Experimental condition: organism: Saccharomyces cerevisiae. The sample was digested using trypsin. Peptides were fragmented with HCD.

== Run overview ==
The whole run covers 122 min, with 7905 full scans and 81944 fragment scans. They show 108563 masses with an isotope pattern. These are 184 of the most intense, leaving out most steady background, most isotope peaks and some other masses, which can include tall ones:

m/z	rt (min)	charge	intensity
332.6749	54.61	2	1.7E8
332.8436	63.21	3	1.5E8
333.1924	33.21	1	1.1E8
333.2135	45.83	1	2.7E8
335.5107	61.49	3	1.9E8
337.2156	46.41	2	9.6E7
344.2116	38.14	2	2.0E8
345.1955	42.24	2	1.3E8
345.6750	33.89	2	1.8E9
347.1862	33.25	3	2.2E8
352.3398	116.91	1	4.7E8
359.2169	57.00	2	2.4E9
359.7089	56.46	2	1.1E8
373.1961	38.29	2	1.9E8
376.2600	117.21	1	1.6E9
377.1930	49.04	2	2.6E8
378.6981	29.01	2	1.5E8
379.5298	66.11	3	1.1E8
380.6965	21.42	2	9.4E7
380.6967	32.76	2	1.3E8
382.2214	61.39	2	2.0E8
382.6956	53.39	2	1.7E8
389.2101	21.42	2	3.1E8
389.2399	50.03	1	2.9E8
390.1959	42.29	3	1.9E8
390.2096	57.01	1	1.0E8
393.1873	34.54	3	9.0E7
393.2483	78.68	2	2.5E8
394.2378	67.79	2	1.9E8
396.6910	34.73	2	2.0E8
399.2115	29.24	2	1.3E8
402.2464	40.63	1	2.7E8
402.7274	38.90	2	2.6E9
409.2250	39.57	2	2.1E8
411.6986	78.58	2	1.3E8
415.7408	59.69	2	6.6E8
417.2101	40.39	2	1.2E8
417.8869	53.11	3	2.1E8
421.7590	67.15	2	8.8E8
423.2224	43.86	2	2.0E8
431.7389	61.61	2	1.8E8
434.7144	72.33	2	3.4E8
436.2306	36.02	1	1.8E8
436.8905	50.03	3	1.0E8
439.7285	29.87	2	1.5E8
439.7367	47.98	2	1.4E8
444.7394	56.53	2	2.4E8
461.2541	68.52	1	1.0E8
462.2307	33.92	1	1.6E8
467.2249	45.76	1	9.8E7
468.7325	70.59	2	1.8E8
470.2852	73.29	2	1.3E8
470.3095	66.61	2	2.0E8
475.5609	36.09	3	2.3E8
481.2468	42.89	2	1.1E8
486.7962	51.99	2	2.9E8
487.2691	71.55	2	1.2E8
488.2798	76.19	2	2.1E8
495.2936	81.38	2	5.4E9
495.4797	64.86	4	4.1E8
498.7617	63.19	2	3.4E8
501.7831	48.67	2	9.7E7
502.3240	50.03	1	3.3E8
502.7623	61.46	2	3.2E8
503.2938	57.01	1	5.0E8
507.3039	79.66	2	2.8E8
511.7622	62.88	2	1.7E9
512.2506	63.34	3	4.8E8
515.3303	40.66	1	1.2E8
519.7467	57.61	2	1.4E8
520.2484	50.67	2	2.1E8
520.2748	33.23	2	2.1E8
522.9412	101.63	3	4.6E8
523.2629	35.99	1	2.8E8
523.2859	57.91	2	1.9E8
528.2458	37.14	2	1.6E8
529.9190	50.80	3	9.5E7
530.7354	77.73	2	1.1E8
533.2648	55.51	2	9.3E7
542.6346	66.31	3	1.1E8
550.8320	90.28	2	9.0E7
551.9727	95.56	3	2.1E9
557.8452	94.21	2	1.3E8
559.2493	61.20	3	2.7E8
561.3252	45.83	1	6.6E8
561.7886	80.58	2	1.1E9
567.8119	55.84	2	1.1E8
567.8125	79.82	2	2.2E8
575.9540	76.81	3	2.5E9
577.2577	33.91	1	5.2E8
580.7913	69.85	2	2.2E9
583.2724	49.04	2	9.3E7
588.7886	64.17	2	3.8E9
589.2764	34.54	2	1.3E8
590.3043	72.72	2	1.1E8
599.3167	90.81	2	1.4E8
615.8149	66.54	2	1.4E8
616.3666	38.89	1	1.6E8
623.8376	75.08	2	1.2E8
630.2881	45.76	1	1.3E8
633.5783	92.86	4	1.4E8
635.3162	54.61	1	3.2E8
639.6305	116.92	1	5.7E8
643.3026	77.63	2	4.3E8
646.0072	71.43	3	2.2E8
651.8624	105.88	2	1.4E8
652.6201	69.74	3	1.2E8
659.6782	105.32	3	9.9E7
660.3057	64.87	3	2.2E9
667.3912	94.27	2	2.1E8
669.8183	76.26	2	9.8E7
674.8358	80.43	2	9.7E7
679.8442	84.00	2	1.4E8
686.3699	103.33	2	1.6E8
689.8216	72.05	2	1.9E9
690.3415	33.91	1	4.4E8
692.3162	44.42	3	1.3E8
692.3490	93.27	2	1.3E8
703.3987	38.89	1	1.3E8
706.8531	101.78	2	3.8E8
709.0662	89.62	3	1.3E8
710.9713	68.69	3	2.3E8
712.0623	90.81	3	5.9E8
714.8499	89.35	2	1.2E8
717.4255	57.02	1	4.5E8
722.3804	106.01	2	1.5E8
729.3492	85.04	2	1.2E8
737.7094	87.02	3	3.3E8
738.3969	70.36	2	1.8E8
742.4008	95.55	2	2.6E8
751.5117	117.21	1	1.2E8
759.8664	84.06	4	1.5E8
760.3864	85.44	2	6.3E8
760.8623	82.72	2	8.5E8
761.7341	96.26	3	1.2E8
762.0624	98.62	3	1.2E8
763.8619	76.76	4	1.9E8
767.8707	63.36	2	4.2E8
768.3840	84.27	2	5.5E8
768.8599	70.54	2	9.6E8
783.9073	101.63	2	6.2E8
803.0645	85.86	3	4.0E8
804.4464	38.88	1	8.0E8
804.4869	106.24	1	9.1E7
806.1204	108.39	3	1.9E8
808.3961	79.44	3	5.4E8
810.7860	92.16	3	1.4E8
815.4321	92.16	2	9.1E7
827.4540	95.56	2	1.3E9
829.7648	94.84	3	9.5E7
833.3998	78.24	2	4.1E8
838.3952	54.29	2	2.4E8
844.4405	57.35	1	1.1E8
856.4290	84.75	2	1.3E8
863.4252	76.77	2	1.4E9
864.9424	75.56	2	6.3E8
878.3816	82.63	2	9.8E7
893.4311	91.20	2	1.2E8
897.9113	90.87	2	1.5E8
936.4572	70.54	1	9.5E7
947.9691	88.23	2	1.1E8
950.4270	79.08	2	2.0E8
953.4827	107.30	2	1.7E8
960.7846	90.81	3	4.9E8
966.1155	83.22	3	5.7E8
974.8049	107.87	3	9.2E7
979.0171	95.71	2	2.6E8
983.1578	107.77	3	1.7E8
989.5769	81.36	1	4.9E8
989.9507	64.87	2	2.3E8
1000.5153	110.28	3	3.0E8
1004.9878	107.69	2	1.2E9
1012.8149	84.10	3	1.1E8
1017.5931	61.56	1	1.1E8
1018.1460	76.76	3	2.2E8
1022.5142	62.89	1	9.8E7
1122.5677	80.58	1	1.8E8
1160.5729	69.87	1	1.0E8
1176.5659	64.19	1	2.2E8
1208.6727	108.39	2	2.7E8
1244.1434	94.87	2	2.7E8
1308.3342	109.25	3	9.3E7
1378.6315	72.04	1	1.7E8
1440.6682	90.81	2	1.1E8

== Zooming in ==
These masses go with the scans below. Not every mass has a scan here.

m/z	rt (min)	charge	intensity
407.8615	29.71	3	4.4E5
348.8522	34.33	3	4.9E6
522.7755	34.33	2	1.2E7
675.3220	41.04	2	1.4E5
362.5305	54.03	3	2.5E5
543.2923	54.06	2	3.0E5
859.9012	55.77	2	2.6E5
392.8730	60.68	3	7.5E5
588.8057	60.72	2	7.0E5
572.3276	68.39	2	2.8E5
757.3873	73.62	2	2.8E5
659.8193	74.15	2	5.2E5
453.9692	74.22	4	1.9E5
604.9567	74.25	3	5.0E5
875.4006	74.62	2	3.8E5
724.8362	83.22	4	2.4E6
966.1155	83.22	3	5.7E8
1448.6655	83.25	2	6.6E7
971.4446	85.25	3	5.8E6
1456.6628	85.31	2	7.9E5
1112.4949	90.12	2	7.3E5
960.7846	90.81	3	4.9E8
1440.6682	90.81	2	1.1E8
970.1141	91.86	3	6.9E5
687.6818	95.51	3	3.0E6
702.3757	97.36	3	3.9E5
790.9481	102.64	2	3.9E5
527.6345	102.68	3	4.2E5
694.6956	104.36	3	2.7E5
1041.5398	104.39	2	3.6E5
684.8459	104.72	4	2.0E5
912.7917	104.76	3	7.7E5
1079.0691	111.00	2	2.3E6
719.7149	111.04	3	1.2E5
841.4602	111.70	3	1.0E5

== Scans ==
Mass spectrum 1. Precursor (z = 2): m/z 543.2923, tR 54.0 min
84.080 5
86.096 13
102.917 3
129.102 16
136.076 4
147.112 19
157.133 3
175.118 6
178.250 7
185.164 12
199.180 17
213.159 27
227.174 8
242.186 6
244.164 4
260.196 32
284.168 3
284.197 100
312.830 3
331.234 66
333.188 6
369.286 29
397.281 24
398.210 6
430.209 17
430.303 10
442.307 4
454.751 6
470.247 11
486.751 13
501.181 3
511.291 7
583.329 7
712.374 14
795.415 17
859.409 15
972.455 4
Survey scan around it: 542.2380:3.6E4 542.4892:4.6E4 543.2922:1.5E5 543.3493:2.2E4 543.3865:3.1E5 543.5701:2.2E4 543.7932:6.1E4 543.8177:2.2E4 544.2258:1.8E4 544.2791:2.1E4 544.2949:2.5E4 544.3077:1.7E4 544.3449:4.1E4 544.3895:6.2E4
Fragment annotation:
| m/z | ion |
|---|---|
| 175.118 | y1 +R |
| 333.188 | y3 +GT |
| 470.247 | y4 +H |
| 583.329 | y5 +I |
| 712.374 | y6 +E |
| 859.409 | y7 +M[Oxidation] |
| 430.209 | y7++ |
| 486.751 | y8++ +L |
| 227.174 | b2 +IL |
| 795.415 | y7-CH4SO |
| 398.210 | y7-CH4SO++ |
| 454.751 | y8-CH4SO++ |
| 199.180 | a2 |
| 511.291 | precursor-CH4SO++ |
| 86.096 | immonium L/I |
Proposed sequence: ILM[Oxidation]EIHGTR
Est. probability: 99%

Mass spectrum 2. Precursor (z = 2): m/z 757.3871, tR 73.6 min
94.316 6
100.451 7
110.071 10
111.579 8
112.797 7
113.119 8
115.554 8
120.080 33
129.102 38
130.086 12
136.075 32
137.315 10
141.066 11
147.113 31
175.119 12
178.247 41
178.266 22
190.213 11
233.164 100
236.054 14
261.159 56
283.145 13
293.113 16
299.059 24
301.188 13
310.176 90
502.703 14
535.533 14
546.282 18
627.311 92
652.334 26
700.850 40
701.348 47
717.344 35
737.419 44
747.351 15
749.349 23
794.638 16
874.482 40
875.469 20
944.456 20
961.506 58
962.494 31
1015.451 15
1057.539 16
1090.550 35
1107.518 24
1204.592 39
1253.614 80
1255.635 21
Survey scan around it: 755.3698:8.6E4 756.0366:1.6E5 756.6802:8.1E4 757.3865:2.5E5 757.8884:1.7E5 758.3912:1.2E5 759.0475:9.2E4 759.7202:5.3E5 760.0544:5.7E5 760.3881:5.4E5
Fragment annotation:
| m/z | ion |
|---|---|
| 147.113 | y1 +K |
| 310.176 | y2 +Y |
| 737.419 | y6 |
| 874.482 | y7 +H |
| 961.506 | y8 +S |
| 1090.550 | y9 +E |
| 1253.614 | y10 +Y |
| 627.311 | y10++ |
| 700.850 | y11++ +F |
| 261.159 | b2 +IF |
| 1204.592 | b10 |
| 129.102 | y1-H2O |
| 130.086 | y1-NH3 |
| 944.456 | b8-H2O |
| 1057.539 | b9-H2O |
| 233.164 | a2 |
| 293.113 | internal YE |
| 110.071 | immonium H |
| 120.080 | immonium F |
| 136.075 | immonium Y |
| 701.348 | y11++ isotope |
Proposed sequence: IFYESHGKLEYK
Est. probability: 99%

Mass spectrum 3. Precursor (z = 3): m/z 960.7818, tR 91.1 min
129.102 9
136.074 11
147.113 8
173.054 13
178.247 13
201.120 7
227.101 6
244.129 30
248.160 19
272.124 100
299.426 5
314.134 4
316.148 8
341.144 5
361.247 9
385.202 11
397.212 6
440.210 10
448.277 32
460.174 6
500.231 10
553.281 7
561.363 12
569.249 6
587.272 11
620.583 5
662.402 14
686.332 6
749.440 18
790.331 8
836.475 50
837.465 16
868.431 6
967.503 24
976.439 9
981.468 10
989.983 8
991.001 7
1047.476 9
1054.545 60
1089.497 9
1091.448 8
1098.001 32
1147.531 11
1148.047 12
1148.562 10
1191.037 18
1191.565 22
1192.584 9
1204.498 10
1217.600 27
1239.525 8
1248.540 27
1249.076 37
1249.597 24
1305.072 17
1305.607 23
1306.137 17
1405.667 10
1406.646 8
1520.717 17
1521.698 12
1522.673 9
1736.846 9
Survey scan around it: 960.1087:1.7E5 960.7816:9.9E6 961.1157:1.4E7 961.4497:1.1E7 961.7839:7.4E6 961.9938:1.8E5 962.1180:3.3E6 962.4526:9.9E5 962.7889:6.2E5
Fragment annotation:
| m/z | ion |
|---|---|
| 147.113 | y1 +K |
| 248.160 | y2 +T |
| 361.247 | y3 +L |
| 448.277 | y4 +S |
| 561.363 | y5 +L |
| 662.402 | y6 +T |
| 749.440 | y7 +S |
| 836.475 | y8 +S |
| 967.503 | y9 +M |
| 1054.545 | y10 +S |
| 1217.600 | y11 +Y |
| 1405.667 | y13 +ST |
| 1520.717 | y14 +D |
| 868.431 | y16++ +SK |
| 989.983 | y18++ +QD |
| 1047.476 | y19++ +D |
| 1098.001 | y20++ +T |
| 1147.531 | y21++ +V |
| 1191.037 | y22++ +S |
| 173.054 | b2 +DG |
| 272.124 | b3 +V |
| 385.202 | b4 +L |
| 500.231 | b5 +D |
| 587.272 | b6 +S |
| 686.332 | b7 +V |
| 129.102 | y1-H2O |
| 981.468 | y18-NH3++ |
| 1089.497 | y20-NH3++ |
| 569.249 | b6-H2O |
| 244.129 | a3 |
| 316.148 | internal LDS |
| 136.074 | immonium Y |
Proposed sequence: DGVLDSVTDQDSKDSTYSMSSTLSLTK
Est. probability: 99%

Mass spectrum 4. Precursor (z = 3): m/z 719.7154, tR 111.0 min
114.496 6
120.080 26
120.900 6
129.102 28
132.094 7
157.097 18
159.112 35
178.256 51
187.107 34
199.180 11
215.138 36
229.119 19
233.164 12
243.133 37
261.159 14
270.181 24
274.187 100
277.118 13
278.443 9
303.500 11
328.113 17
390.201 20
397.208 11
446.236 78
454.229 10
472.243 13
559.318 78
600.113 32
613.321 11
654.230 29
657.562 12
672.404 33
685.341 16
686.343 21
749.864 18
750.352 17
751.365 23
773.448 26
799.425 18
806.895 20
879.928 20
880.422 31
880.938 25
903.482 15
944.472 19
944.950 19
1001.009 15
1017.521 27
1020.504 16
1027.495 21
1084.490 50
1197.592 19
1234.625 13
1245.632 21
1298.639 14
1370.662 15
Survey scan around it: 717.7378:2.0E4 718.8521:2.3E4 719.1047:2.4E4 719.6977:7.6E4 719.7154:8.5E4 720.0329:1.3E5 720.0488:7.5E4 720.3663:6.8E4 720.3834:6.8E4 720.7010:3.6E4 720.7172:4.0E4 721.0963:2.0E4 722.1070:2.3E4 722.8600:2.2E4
Fragment annotation:
| m/z | ion |
|---|---|
| 274.187 | y2 +VR |
| 446.236 | y4 +GD |
| 559.318 | y5 +L |
| 672.404 | y6 +I |
| 773.448 | y7 +T |
| 1017.521 | y9 +DE |
| 1245.632 | y11 +DL |
| 187.107 | b2 +SV |
| 472.243 | b5 +IDG |
| 799.425 | b8 +LDV |
| 397.208 | b4-H2O |
| 454.229 | b5-H2O |
| 159.112 | a2 |
Proposed sequence: SVIDGLDVLDLDETILGDVR
Est. probability: 99%

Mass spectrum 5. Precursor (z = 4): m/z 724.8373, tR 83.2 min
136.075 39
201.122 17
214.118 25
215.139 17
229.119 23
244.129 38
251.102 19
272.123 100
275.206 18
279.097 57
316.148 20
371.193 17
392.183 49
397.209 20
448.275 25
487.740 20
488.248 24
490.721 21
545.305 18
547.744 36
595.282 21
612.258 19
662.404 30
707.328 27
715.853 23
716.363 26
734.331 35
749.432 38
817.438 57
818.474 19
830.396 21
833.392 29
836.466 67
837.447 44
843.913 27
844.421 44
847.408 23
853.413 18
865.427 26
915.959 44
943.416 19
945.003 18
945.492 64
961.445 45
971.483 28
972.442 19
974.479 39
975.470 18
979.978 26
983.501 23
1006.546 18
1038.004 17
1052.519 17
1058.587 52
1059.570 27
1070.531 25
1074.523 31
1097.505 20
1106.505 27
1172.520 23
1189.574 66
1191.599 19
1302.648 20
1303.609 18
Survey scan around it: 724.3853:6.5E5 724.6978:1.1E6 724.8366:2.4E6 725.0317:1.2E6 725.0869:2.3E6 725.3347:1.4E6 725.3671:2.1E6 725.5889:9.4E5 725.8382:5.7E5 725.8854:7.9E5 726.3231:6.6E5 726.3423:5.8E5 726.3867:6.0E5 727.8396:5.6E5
Relative to scan 3, the neutral mass is about 16.00 Da heavier. Recurring here: scan 3's b3, y4, y6, y7 and y8. Shifted by that mass: that scan's y9 to 983.501, y10 to 1070.531.
Fragment annotation:
| m/z | ion |
|---|---|
| 448.275 | y4 |
| 662.404 | y6 +TL |
| 749.432 | y7 +S |
| 836.466 | y8 +S |
| 983.501 | y9 +M[Oxidation] |
| 1070.531 | y10 +S |
| 272.123 | b3 +DGV |
| 1052.519 | y10-H2O |
| 244.129 | a3 |
| 316.148 | internal LDS |
| 136.075 | immonium Y |
Proposed sequence: DGVLDSVTDQDSKDSTYSM[Oxidation]SSTLSLTK
Est. probability: 90%

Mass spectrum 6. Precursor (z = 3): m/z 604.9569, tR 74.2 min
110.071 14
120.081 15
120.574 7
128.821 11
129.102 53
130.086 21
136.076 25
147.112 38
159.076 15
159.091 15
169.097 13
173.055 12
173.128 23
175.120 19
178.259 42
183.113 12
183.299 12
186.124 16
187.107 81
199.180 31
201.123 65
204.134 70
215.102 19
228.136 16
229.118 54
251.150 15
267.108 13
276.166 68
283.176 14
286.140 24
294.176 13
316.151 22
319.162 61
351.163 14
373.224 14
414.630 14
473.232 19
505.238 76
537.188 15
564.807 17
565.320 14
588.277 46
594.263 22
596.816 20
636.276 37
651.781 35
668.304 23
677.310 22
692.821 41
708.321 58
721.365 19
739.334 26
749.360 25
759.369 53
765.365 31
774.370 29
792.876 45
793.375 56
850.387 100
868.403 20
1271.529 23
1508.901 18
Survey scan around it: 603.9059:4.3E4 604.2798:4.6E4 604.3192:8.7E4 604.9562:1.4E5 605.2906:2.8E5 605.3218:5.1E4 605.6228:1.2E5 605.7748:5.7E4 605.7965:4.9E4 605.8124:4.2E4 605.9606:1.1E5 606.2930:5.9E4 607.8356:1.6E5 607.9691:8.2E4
Fragment annotation:
| m/z | ion |
|---|---|
| 147.112 | y1 +K |
| 204.134 | y2 +G |
| 319.162 | y3 +N[Deamidated] |
| 505.238 | y4 +W |
| 668.304 | y5 +Y |
| 739.334 | y6 +A |
| 1271.529 | y10 |
| 636.276 | y10++ |
| 692.821 | y11++ +I |
| 749.360 | y12++ +I |
| 792.876 | y13++ +S |
| 850.387 | y14++ +D |
| 229.118 | b2 +ID |
| 316.151 | b3 +S |
| 129.102 | y1-H2O |
| 130.086 | y1-NH3 |
| 186.124 | y2-H2O |
| 187.107 | y2-NH3 |
| 201.123 | a2 |
| 173.055 | internal N[Deamidated]G |
| 251.150 | internal IH |
| 267.108 | internal HE |
| 110.071 | immonium H |
| 136.076 | immonium Y |
| 159.091 | immonium W |
| 793.375 | y13++ isotope |
Proposed sequence: IDSIIHEHEAYWN[Deamidated]GK
Est. probability: 99%

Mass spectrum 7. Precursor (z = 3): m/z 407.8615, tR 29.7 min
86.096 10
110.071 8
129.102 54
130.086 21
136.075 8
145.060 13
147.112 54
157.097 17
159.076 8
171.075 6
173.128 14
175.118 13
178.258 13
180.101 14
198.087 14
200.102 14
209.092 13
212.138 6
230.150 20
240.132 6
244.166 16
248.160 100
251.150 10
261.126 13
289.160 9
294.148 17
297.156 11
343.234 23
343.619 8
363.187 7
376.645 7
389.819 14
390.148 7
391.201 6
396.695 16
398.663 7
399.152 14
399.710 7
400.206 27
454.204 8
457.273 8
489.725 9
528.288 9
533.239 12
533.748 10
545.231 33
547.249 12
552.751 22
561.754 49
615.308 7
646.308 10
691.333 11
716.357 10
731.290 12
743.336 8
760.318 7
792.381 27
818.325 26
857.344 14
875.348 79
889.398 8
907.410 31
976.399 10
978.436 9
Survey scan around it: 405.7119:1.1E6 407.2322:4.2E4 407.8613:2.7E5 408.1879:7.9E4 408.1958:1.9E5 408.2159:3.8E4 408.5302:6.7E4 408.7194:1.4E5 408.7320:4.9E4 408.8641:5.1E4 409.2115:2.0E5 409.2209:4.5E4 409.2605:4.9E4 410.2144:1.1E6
Fragment annotation:
| m/z | ion |
|---|---|
| 147.112 | y1 +K |
| 248.160 | y2 +T |
| 363.187 | y3 +D |
| 691.333 | y6 +GRD |
| 792.381 | y7 +T |
| 396.695 | y7++ |
| 907.410 | y8 +D |
| 454.204 | y8++ |
| 978.436 | y9 +A |
| 489.725 | y9++ |
| 533.239 | y10++ +S |
| 561.754 | y11++ +G |
| 157.097 | b2 +VG |
| 130.086 | y1-NH3 |
| 230.150 | y2-H2O |
| 889.398 | y8-H2O |
| 552.751 | y11-H2O++ |
| 297.156 | b4-H2O |
| 129.102 | a2 |
| 145.060 | internal GS |
| 159.076 | internal SA |
Proposed sequence: VGSADTGRDDTK
Est. probability: 99%

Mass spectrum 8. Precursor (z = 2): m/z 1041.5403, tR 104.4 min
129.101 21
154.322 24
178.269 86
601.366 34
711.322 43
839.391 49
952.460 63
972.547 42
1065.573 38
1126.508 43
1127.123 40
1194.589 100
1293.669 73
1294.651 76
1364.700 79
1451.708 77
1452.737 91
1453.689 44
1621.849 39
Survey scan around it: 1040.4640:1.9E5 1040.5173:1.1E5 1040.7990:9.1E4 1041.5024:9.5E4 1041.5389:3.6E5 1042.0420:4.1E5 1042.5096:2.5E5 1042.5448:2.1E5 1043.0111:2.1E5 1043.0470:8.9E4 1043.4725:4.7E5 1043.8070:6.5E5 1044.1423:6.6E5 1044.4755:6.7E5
Fragment annotation:
| m/z | ion |
|---|---|
| 711.322 | y6 |
| 839.391 | y7 +Q |
| 952.460 | y8 +I |
| 1194.589 | y10 +EI |
| 1293.669 | y11 +V |
| 1364.700 | y12 +A |
| 1451.708 | y13 +S |
| 1621.849 | y15 +GL |
Proposed sequence: LISM[Oxidation]GLSAVEIIQGYNMAR
Est. probability: 90%

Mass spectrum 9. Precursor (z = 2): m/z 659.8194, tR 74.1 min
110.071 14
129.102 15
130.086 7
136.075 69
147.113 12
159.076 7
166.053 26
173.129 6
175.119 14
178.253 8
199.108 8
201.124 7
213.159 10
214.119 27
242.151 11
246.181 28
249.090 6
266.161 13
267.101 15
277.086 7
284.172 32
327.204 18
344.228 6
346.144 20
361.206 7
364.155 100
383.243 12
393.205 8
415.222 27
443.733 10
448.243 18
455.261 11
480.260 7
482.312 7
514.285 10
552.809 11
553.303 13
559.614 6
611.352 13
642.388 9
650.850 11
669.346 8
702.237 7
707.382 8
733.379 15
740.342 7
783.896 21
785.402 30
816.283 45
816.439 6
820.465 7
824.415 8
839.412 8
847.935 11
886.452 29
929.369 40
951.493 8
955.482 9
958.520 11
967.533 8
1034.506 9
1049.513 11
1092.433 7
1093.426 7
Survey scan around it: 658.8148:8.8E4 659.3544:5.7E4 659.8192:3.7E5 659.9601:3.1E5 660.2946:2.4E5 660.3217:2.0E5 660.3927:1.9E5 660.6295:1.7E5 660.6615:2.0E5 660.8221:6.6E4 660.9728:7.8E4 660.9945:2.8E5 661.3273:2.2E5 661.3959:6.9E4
Fragment annotation:
| m/z | ion |
|---|---|
| 166.053 | y1 +M[Oxidation] |
| 267.101 | y2 +T |
| 364.155 | y3 +P |
| 214.119 | b2 +VN |
| 327.204 | b3 +L |
| 455.261 | b4 +Q |
| 955.482 | b9 |
| 249.090 | y2-H2O |
| 346.144 | y3-H2O |
Proposed sequence: VNLQISDGQPTM[Oxidation]
Est. probability: 99%

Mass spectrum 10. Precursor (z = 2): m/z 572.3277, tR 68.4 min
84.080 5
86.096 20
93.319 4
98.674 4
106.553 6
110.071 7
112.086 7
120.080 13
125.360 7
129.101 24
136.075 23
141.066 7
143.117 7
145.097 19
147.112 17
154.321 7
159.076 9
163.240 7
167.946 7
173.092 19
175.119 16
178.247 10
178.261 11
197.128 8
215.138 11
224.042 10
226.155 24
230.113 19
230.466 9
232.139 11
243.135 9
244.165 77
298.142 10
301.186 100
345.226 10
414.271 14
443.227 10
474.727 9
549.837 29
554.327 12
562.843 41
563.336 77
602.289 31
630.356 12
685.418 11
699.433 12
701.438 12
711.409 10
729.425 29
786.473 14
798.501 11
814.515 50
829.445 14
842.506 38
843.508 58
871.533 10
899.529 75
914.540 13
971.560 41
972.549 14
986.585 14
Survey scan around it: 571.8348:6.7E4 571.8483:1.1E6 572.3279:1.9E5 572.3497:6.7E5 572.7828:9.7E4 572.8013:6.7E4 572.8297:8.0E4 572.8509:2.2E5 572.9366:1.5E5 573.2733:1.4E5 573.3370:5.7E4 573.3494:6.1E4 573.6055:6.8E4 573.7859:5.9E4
Fragment annotation:
| m/z | ion |
|---|---|
| 175.119 | y1 +R |
| 232.139 | y2 +G |
| 345.226 | y3 +I |
| 786.473 | y7 |
| 843.508 | y8 +G |
| 914.540 | y9 +A |
| 971.560 | y10 +G |
| 173.092 | b2 +TA |
| 230.113 | b3 +G |
| 145.097 | a2 |
| 86.096 | immonium L/I |
| 112.086 | immonium R-NH3 |
Proposed sequence: TAGAGSQIIIGR
Est. probability: 99%

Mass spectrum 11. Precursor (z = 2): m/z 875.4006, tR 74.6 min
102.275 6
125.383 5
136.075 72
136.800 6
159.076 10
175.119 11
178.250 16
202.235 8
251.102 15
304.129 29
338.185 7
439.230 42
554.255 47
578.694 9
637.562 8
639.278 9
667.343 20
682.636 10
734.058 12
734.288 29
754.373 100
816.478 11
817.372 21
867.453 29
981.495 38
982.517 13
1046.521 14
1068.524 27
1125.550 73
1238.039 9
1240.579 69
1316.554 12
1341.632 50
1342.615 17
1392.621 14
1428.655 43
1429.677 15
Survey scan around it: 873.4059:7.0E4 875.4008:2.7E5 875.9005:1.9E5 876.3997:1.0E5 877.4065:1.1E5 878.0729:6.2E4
Fragment annotation:
| m/z | ion |
|---|---|
| 175.119 | y1 +R |
| 338.185 | y2 +Y |
| 439.230 | y3 +T |
| 554.255 | y4 +D |
| 667.343 | y5 +I |
| 754.373 | y6 +S |
| 867.453 | y7 +I |
| 981.495 | y8 +N |
| 1068.524 | y9 +S |
| 1125.550 | y10 +G |
| 1240.579 | y11 +D |
| 1341.632 | y12 +T |
| 1428.655 | y13 +S |
| 159.076 | b2 +GT |
| 304.129 | b3-H2O |
| 251.102 | internal YS |
| 136.075 | immonium Y |
Proposed sequence: GTYSTDGSNISIDTYR
Est. probability: 99%

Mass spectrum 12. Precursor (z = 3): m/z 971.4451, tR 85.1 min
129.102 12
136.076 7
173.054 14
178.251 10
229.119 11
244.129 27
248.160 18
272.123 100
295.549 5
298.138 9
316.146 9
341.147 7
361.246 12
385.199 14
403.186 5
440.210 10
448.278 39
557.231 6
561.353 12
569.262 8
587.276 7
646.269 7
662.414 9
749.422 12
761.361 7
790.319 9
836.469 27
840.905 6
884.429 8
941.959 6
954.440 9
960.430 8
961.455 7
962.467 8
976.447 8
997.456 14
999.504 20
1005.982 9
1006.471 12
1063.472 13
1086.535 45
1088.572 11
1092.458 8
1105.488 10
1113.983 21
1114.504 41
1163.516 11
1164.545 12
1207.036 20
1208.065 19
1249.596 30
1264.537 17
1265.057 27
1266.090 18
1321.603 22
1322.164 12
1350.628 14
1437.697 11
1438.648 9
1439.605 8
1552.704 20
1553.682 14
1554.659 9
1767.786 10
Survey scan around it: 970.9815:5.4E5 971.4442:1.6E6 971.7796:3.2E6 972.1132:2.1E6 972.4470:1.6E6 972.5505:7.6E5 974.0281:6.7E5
Against scan 3, the neutral mass is about 31.99 Da heavier. The peaks in common include that scan's b3, b6, y2, y3, y4, y5, y6 and y8. Shifted by that mass, divided by the ion's charge: scan 3's y9 to 999.504, y10 to 1086.535, y11 to 1249.596, y14 to 1552.704, y16++ to 884.429.
Fragment annotation:
| m/z | ion |
|---|---|
| 248.160 | y2 +TK |
| 361.246 | y3 +L |
| 448.278 | y4 +S |
| 561.353 | y5 +L |
| 662.414 | y6 +T |
| 836.469 | y8 +SS |
| 999.504 | y9 +M[Dioxidation] |
| 1086.535 | y10 +S |
| 1249.596 | y11 +Y |
| 1350.628 | y12 +T |
| 1437.697 | y13 +S |
| 1552.704 | y14 +D |
| 840.905 | y15++ +K |
| 884.429 | y16++ +S |
| 1005.982 | y18++ +QD |
| 1063.472 | y19++ +D |
| 1113.983 | y20++ +T |
| 1163.516 | y21++ +V |
| 1207.036 | y22++ +S |
| 173.054 | b2 +DG |
| 272.123 | b3 +V |
| 587.276 | b6 +LDS |
| 129.102 | y1-H2O |
| 997.456 | y18-NH3++ |
| 1105.488 | y20-NH3++ |
| 569.262 | b6-H2O |
| 244.129 | a3 |
| 229.119 | internal LD |
| 136.076 | immonium Y |
Proposed sequence: DGVLDSVTDQDSKDSTYSM[Dioxidation]SSTLSLTK
Est. probability: 90%

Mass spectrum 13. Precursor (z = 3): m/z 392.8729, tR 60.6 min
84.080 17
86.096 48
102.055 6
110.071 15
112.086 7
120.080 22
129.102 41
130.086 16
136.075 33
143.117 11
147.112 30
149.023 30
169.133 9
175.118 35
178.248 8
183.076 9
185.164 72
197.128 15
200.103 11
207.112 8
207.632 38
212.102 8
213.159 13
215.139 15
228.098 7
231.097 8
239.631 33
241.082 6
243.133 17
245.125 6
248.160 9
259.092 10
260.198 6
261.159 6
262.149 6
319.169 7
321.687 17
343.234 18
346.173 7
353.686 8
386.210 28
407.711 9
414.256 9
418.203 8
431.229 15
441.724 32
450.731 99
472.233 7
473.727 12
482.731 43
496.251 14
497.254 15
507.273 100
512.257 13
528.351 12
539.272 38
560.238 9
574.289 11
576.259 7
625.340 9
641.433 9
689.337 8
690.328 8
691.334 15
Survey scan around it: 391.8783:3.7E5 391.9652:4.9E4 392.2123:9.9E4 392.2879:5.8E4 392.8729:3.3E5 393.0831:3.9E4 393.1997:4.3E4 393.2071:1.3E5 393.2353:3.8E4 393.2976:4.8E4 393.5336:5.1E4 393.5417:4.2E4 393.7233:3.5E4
Fragment annotation:
| m/z | ion |
|---|---|
| 175.118 | y1 +R |
| 239.631 | y3++ +M[Oxidation]R |
| 353.686 | y5++ +LD |
| 418.203 | y6++ +E |
| 482.731 | y7++ +E |
| 539.272 | y8++ +L |
| 213.159 | b2 +VL |
| 414.256 | y3-CH4SO |
| 207.632 | y3-CH4SO++ |
| 576.259 | y4-NH3 |
| 689.337 | y5-NH3 |
| 321.687 | y5-CH4SO++ |
| 386.210 | y6-CH4SO++ |
| 450.731 | y7-CH4SO++ |
| 473.727 | y7-H2O++ |
| 507.273 | y8-CH4SO++ |
| 185.164 | a2 |
| 86.096 | immonium L/I |
| 102.055 | immonium E |
| 112.086 | immonium R-NH3 |
Proposed sequence: VLEELDM[Oxidation]RR
Est. probability: 99%

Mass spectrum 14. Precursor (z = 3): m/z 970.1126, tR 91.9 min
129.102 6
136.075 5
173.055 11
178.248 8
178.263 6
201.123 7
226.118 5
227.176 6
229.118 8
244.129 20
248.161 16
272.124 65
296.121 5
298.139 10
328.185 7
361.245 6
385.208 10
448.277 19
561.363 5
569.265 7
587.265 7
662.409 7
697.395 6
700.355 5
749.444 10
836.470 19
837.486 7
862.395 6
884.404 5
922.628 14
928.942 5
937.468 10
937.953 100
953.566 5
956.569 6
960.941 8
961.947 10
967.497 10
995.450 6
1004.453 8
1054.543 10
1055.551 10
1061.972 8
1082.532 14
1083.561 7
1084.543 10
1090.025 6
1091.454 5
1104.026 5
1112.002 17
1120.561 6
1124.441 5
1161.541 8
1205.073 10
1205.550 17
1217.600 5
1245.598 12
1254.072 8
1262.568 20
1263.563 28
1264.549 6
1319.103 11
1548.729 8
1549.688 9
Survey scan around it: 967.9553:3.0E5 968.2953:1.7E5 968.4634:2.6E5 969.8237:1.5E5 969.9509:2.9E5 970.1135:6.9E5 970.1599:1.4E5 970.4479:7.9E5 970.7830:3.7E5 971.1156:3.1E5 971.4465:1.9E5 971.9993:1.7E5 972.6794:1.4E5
Compared with scan 3, the neutral mass is about 27.99 Da heavier. Recurring here: that scan's y2, y3, y4, y5, y6, y7, y8 and y9. Shifted by that mass, divided by the ion's charge: that scan's y10 to 1082.532, y11 to 1245.598, y14 to 1548.729, y20++ to 1112.002, y21++ to 1161.541.
Fragment annotation:
| m/z | ion |
|---|---|
| 248.161 | y2 +TK |
| 361.245 | y3 +L |
| 448.277 | y4 +S |
| 561.363 | y5 +L |
| 662.409 | y6 +T |
| 749.444 | y7 +S |
| 836.470 | y8 +S |
| 967.497 | y9 +M |
| 1082.532 | y10 +S[Formyl] |
| 1245.598 | y11 +Y |
| 1548.729 | y14 +DST |
| 1112.002 | y20++ |
| 1161.541 | y21++ +V |
| 1205.073 | y22++ +S |
| 1262.568 | y23++ +D |
| 1319.103 | y24++ +L |
| 173.055 | b2 +DG |
| 272.124 | b3 +V |
| 385.208 | b4 +L |
| 587.265 | b6 +DS |
| 129.102 | y1-H2O |
| 995.450 | y18-NH3++ |
| 1254.072 | y23-NH3++ |
| 569.265 | b6-H2O |
| 884.404 | b9-H2O |
| 244.129 | a3 |
| 201.123 | internal VT |
| 229.118 | internal LD |
| 328.185 | internal VLD |
| 136.075 | immonium Y |
Proposed sequence: DGVLDSVTDQDSKDSTYS[Formyl]MSSTLSLTK
Est. probability: 65%
Close rivals: DGVLDSVTDQDSKDS[Formyl]TYSMSSTLSLTK, 10%; another sequence or form, 25%
Same sequence; the site is what is uncertain.

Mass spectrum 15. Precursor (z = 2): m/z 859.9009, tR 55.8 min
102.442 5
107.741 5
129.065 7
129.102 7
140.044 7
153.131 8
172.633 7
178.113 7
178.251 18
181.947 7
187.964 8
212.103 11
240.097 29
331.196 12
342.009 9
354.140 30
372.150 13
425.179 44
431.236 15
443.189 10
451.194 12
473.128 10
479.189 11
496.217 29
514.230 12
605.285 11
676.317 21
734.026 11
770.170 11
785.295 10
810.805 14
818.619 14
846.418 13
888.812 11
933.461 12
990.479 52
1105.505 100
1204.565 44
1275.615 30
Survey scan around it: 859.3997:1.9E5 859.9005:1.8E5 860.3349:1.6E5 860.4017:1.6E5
Fragment annotation: no ion series assigned
Proposed sequence: unassigned

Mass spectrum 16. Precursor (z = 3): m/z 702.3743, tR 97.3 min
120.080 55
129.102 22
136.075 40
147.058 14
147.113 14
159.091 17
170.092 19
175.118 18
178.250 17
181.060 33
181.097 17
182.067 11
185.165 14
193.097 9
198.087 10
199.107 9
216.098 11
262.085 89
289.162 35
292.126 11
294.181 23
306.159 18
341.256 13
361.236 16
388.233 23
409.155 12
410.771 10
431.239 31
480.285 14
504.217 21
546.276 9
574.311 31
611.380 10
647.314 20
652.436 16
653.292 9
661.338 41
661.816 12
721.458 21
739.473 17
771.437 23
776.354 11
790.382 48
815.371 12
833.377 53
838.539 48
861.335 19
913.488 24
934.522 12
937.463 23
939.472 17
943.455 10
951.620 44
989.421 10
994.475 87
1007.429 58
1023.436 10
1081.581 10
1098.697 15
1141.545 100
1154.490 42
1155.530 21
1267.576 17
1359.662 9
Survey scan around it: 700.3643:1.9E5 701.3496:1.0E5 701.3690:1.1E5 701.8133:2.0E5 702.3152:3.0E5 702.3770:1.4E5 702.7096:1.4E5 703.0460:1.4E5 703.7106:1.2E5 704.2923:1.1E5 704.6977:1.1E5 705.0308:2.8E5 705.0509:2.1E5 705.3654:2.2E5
Fragment annotation:
| m/z | ion |
|---|---|
| 147.113 | y1 +K |
| 294.181 | y2 +F |
| 431.239 | y3 +H |
| 647.314 | y5 +TD |
| 776.354 | y6 +E |
| 833.377 | y7 +G |
| 1007.429 | y8 +C[+71.0371] |
| 504.217 | y8++ |
| 1154.490 | y9 +F |
| 1267.576 | y10 +L |
| 939.472 | y16++ |
| 341.256 | b3 +KVL |
| 652.436 | b6 +PTL |
| 739.473 | b7 +S |
| 838.539 | b8 +V |
| 951.620 | b9 +L |
| 1098.697 | b10 +F |
| 129.102 | y1-H2O |
| 815.371 | y7-H2O |
| 989.421 | y8-H2O |
| 721.458 | b7-H2O |
| 361.236 | b7-H2O++ |
| 410.771 | b8-H2O++ |
| 611.380 | internal PTLSVL |
| 120.080 | immonium F |
Proposed sequence: KVLPTLSVLFC[+71.0371]GETDHFK
Est. probability: 40%
Close rivals: another sequence or form, 60%

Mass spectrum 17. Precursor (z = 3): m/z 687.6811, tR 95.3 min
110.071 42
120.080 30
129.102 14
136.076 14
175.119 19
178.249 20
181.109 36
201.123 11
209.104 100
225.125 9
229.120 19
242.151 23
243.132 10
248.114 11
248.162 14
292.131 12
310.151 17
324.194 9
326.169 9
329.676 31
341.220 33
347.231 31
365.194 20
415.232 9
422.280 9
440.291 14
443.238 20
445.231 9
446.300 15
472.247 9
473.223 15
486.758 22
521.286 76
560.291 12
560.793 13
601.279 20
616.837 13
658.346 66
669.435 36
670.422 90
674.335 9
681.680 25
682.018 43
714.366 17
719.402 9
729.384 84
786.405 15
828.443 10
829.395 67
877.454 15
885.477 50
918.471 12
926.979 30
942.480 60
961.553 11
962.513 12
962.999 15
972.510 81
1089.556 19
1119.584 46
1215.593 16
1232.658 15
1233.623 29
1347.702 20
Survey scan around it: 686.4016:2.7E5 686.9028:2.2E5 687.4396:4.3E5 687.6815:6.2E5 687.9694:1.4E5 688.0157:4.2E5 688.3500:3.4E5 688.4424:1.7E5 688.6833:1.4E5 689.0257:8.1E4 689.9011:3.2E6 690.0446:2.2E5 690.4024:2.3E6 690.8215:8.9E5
Fragment annotation:
| m/z | ion |
|---|---|
| 175.119 | y1 +R |
| 521.286 | y5 |
| 658.346 | y6 +H |
| 329.676 | y6++ |
| 729.384 | y7 +A |
| 365.194 | y7++ |
| 828.443 | y8 +V |
| 885.477 | y9 +G |
| 443.238 | y9++ |
| 972.510 | y10 +S |
| 486.758 | y10++ |
| 1119.584 | y11 +F |
| 560.291 | y11++ |
| 1232.658 | y12 +L |
| 616.837 | y12++ |
| 1347.702 | y13 +D |
| 674.335 | y13++ |
| 926.979 | y17++ |
| 962.513 | y18++ +A |
| 209.104 | b2 +HA |
| 310.151 | b3 +T |
| 473.223 | b4 +Y |
| 601.279 | b5 +Q |
| 714.366 | b6 +L |
| 829.395 | b7 +D |
| 942.480 | b8 +L |
| 1089.556 | b9 +F |
| 1233.623 | b11 +SG |
| 786.405 | y15-NH3++ |
| 918.471 | y17-NH3++ |
| 292.131 | b5-H2O++ |
| 1215.593 | b11-H2O |
| 181.109 | a2 |
| 681.680 | precursor-H2O+++ |
| 682.018 | precursor-NH3+++ |
| 201.123 | internal LD-CO |
| 229.120 | internal LD |
| 242.151 | internal QL |
| 110.071 | immonium H |
| 120.080 | immonium F |
| 136.076 | immonium Y |
| 560.793 | y11++ isotope |
Proposed sequence: HATYQLDLFSGVAHGFAAR
Est. probability: 99%

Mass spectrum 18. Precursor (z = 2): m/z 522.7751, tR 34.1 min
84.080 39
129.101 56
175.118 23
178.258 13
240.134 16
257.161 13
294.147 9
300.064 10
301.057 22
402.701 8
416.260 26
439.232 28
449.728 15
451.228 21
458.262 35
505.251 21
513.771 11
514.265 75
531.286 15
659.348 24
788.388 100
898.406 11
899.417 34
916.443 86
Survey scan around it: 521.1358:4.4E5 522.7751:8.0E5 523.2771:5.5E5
Fragment annotation:
| m/z | ion |
|---|---|
| 175.118 | y1 +R |
| 416.260 | y3 +QI |
| 531.286 | y4 +D |
| 659.348 | y5 +Q |
| 788.388 | y6 +E |
| 916.443 | y7 +Q |
| 257.161 | b2 +KQ |
| 514.265 | b4 +EQ |
| 899.417 | y7-NH3 |
| 449.728 | y7-H2O++ |
| 240.134 | b2-NH3 |
| 513.771 | precursor-H2O++ |
| 84.080 | immonium K-NH3 |
Proposed sequence: KQEQDQIR
Est. probability: 99%

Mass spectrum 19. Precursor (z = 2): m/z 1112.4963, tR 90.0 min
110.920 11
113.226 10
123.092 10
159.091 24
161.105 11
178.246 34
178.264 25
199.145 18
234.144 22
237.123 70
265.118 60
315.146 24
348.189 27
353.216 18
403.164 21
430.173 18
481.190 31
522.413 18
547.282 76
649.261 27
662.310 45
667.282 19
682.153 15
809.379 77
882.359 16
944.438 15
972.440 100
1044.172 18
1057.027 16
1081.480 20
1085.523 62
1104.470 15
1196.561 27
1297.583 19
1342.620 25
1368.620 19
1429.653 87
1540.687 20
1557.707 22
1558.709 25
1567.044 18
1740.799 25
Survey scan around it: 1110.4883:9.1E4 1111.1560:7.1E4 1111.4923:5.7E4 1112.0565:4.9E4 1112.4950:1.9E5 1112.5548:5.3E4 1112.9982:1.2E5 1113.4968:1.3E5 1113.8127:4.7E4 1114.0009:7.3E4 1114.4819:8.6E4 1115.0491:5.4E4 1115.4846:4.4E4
Fragment annotation:
| m/z | ion |
|---|---|
| 234.144 | y2 +SK |
| 348.189 | y3 +N |
| 547.282 | y5 +AQ |
| 662.310 | y6 +D |
| 809.379 | y7 +F |
| 972.440 | y8 +Y |
| 1085.523 | y9 +L |
| 1342.620 | y11 +EQ |
| 1429.653 | y12 +S |
| 1557.707 | y13 +Q |
| 265.118 | b2 +TY |
| 481.190 | b4 +TD |
| 882.359 | b7 +WQS |
| 1196.561 | y10-NH3 |
| 1540.687 | y13-NH3 |
| 649.261 | b5-H2O |
| 237.123 | a2 |
| 315.146 | internal WQ |
| 430.173 | internal DWQ |
| 159.091 | immonium W |
| 1558.709 | y13 isotope |
Proposed sequence: TYTDWQSEQLYFDAQNSK
Est. probability: 99%

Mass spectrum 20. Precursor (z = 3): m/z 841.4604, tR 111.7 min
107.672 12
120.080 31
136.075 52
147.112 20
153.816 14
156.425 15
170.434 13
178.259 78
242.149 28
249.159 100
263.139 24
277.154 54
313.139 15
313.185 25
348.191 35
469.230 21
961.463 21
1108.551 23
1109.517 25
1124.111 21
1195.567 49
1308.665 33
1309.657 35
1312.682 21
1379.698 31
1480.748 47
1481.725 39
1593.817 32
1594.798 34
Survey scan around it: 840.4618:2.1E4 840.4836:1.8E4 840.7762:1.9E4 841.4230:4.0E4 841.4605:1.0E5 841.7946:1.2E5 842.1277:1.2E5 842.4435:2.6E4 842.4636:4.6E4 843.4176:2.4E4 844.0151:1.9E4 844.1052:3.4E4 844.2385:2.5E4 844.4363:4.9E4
Fragment annotation:
| m/z | ion |
|---|---|
| 147.112 | y1 +K |
| 961.463 | y8 |
| 1108.551 | y9 +F |
| 1195.567 | y10 +S |
| 1308.665 | y11 +L |
| 1379.698 | y12 +A |
| 1480.748 | y13 +T |
| 1593.817 | y14 +L |
| 277.154 | b2 +LY |
| 348.191 | b3 +A |
| 249.159 | a2 |
| 242.149 | internal LQ |
| 313.185 | internal AAGL |
| 120.080 | immonium F |
| 136.075 | immonium Y |
| 1309.657 | y11 isotope |
Proposed sequence: LYAAGLLQVLTALSFTNEAYHVK
Est. probability: 90%

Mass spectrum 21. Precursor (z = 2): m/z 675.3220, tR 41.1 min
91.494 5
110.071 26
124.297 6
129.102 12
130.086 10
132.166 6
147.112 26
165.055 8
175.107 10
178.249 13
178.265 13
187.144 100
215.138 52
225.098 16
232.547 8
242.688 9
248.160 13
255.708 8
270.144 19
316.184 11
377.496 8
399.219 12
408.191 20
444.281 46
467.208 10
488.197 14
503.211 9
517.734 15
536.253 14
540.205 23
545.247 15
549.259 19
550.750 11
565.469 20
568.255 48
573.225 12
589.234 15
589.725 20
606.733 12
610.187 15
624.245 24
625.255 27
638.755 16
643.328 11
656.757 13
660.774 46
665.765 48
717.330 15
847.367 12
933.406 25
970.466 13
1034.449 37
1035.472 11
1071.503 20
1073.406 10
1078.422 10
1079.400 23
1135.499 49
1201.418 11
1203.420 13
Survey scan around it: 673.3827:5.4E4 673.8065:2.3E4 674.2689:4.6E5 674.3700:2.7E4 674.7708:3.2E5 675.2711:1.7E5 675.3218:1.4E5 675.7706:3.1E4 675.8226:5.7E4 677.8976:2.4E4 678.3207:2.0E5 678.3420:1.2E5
Fragment annotation:
| m/z | ion |
|---|---|
| 147.112 | y1 +K |
| 408.191 | y3 +NM[Oxidation] |
| 545.247 | y4 +H |
| 717.330 | y6 +TA |
| 933.406 | y8 +SE |
| 467.208 | y8++ |
| 1034.449 | y9 +T |
| 517.734 | y9++ |
| 1135.499 | y10 +T |
| 568.255 | y10++ |
| 215.138 | b2 +TL |
| 316.184 | b3 +T |
| 129.102 | y1-H2O |
| 130.086 | y1-NH3 |
| 1071.503 | y10-CH4SO |
| 536.253 | y10-CH4SO++ |
| 399.219 | b4-H2O |
| 187.144 | a2 |
| 110.071 | immonium H |
Proposed sequence: TLTTSETAHNM[Oxidation]K
Est. probability: 99%

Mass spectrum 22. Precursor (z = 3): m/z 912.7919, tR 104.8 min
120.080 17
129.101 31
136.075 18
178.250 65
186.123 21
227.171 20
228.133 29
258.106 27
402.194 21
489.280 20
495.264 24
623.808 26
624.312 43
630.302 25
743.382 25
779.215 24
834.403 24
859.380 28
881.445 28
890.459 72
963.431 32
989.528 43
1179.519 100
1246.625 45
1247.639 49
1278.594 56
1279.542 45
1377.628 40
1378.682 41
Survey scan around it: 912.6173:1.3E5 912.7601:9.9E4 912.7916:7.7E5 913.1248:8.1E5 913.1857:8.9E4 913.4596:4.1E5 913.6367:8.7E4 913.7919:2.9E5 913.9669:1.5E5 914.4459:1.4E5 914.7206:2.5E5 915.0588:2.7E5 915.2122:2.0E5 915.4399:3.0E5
Fragment annotation:
| m/z | ion |
|---|---|
| 834.403 | y7 |
| 963.431 | y8 +E |
| 1179.519 | y10 +SE |
| 1278.594 | y11 +V |
| 1377.628 | y12 +V |
| 402.194 | b4 |
| 630.302 | b6 +VE |
| 743.382 | b7 +L |
| 890.459 | b8 +F |
| 989.528 | b9 +V |
| 495.264 | b9++ |
| 1246.625 | b11 +QE |
| 623.808 | b11++ |
| 129.101 | y1-H2O |
| 186.123 | internal GK |
| 228.133 | internal VQ |
| 258.106 | internal QE |
| 120.080 | immonium F |
Proposed sequence: DTGKVELFVQEIVVSEEDSEKNNK
Est. probability: 90%

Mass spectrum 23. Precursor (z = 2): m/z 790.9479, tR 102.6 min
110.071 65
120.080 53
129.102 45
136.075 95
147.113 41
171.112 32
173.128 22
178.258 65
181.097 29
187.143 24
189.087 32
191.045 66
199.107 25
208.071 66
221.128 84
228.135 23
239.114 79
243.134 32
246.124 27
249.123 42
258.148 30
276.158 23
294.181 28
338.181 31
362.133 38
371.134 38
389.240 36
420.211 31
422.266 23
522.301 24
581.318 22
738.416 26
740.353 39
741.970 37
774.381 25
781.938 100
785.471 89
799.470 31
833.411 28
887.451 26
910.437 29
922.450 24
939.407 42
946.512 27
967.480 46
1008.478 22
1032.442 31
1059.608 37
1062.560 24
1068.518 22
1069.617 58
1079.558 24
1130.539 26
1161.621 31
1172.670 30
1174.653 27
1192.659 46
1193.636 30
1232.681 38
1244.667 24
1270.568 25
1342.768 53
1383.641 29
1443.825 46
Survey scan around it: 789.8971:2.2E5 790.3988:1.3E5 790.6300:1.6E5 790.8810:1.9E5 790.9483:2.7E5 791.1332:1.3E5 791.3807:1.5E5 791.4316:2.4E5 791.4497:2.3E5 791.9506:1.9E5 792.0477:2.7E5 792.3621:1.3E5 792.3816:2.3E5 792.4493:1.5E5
Fragment annotation:
| m/z | ion |
|---|---|
| 147.113 | y1 +K |
| 276.158 | y2 +E |
| 389.240 | y3 +L |
| 833.411 | y7 |
| 946.512 | y8 +L |
| 1059.608 | y9 +L |
| 1172.670 | y10 +L |
| 1342.768 | y12 +GL |
| 1443.825 | y13 +T |
| 239.114 | b2 +HT |
| 522.301 | b5 +GLL |
| 1079.558 | b10 |
| 1192.659 | b11 +I |
| 129.102 | y1-H2O |
| 258.148 | y2-H2O |
| 1174.653 | b11-H2O |
| 781.938 | precursor-H2O++ |
| 110.071 | immonium H |
Proposed sequence: HTGLLLLDDTILEK
Est. probability: 99%

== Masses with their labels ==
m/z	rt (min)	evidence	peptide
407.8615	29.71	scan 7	VGSADTGRDDTK
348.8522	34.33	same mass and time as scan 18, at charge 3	KQEQDQIR
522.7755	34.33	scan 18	KQEQDQIR
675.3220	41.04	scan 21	TLTTSETAHNM[Oxidation]K
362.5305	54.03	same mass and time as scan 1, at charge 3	ILM[Oxidation]EIHGTR
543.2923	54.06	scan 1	ILM[Oxidation]EIHGTR
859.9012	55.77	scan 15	no label
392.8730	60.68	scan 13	VLEELDM[Oxidation]RR
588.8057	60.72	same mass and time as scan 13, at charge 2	VLEELDM[Oxidation]RR
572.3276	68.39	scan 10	TAGAGSQIIIGR
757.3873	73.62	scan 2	IFYESHGKLEYK
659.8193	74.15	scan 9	VNLQISDGQPTM[Oxidation]
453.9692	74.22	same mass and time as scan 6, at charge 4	IDSIIHEHEAYWN[Deamidated]GK
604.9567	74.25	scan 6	IDSIIHEHEAYWN[Deamidated]GK
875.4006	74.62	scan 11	GTYSTDGSNISIDTYR
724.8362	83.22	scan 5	DGVLDSVTDQDSKDSTYSM[Oxidation]SSTLSLTK
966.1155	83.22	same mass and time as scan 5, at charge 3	DGVLDSVTDQDSKDSTYSM[Oxidation]SSTLSLTK
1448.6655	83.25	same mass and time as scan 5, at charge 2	DGVLDSVTDQDSKDSTYSM[Oxidation]SSTLSLTK
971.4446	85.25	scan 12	DGVLDSVTDQDSKDSTYSM[Dioxidation]SSTLSLTK
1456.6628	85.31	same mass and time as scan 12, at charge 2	DGVLDSVTDQDSKDSTYSM[Dioxidation]SSTLSLTK
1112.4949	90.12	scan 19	TYTDWQSEQLYFDAQNSK
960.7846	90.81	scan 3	DGVLDSVTDQDSKDSTYSMSSTLSLTK
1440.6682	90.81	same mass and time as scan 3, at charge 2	DGVLDSVTDQDSKDSTYSMSSTLSLTK
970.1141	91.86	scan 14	DGVLDSVTDQDSKDSTYS[Formyl]MSSTLSLTK (uncertain)
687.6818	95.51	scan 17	HATYQLDLFSGVAHGFAAR
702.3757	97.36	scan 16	KVLPTLSVLFC[+71.0371]GETDHFK (only a guess)
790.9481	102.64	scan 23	HTGLLLLDDTILEK
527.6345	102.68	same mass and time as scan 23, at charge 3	HTGLLLLDDTILEK
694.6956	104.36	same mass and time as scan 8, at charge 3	LISM[Oxidation]GLSAVEIIQGYNMAR
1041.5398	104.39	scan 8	LISM[Oxidation]GLSAVEIIQGYNMAR
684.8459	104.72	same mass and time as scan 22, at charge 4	DTGKVELFVQEIVVSEEDSEKNNK
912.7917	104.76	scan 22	DTGKVELFVQEIVVSEEDSEKNNK
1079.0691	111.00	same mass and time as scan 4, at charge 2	SVIDGLDVLDLDETILGDVR
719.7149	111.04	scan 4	SVIDGLDVLDLDETILGDVR
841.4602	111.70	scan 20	LYAAGLLQVLTALSFTNEAYHVK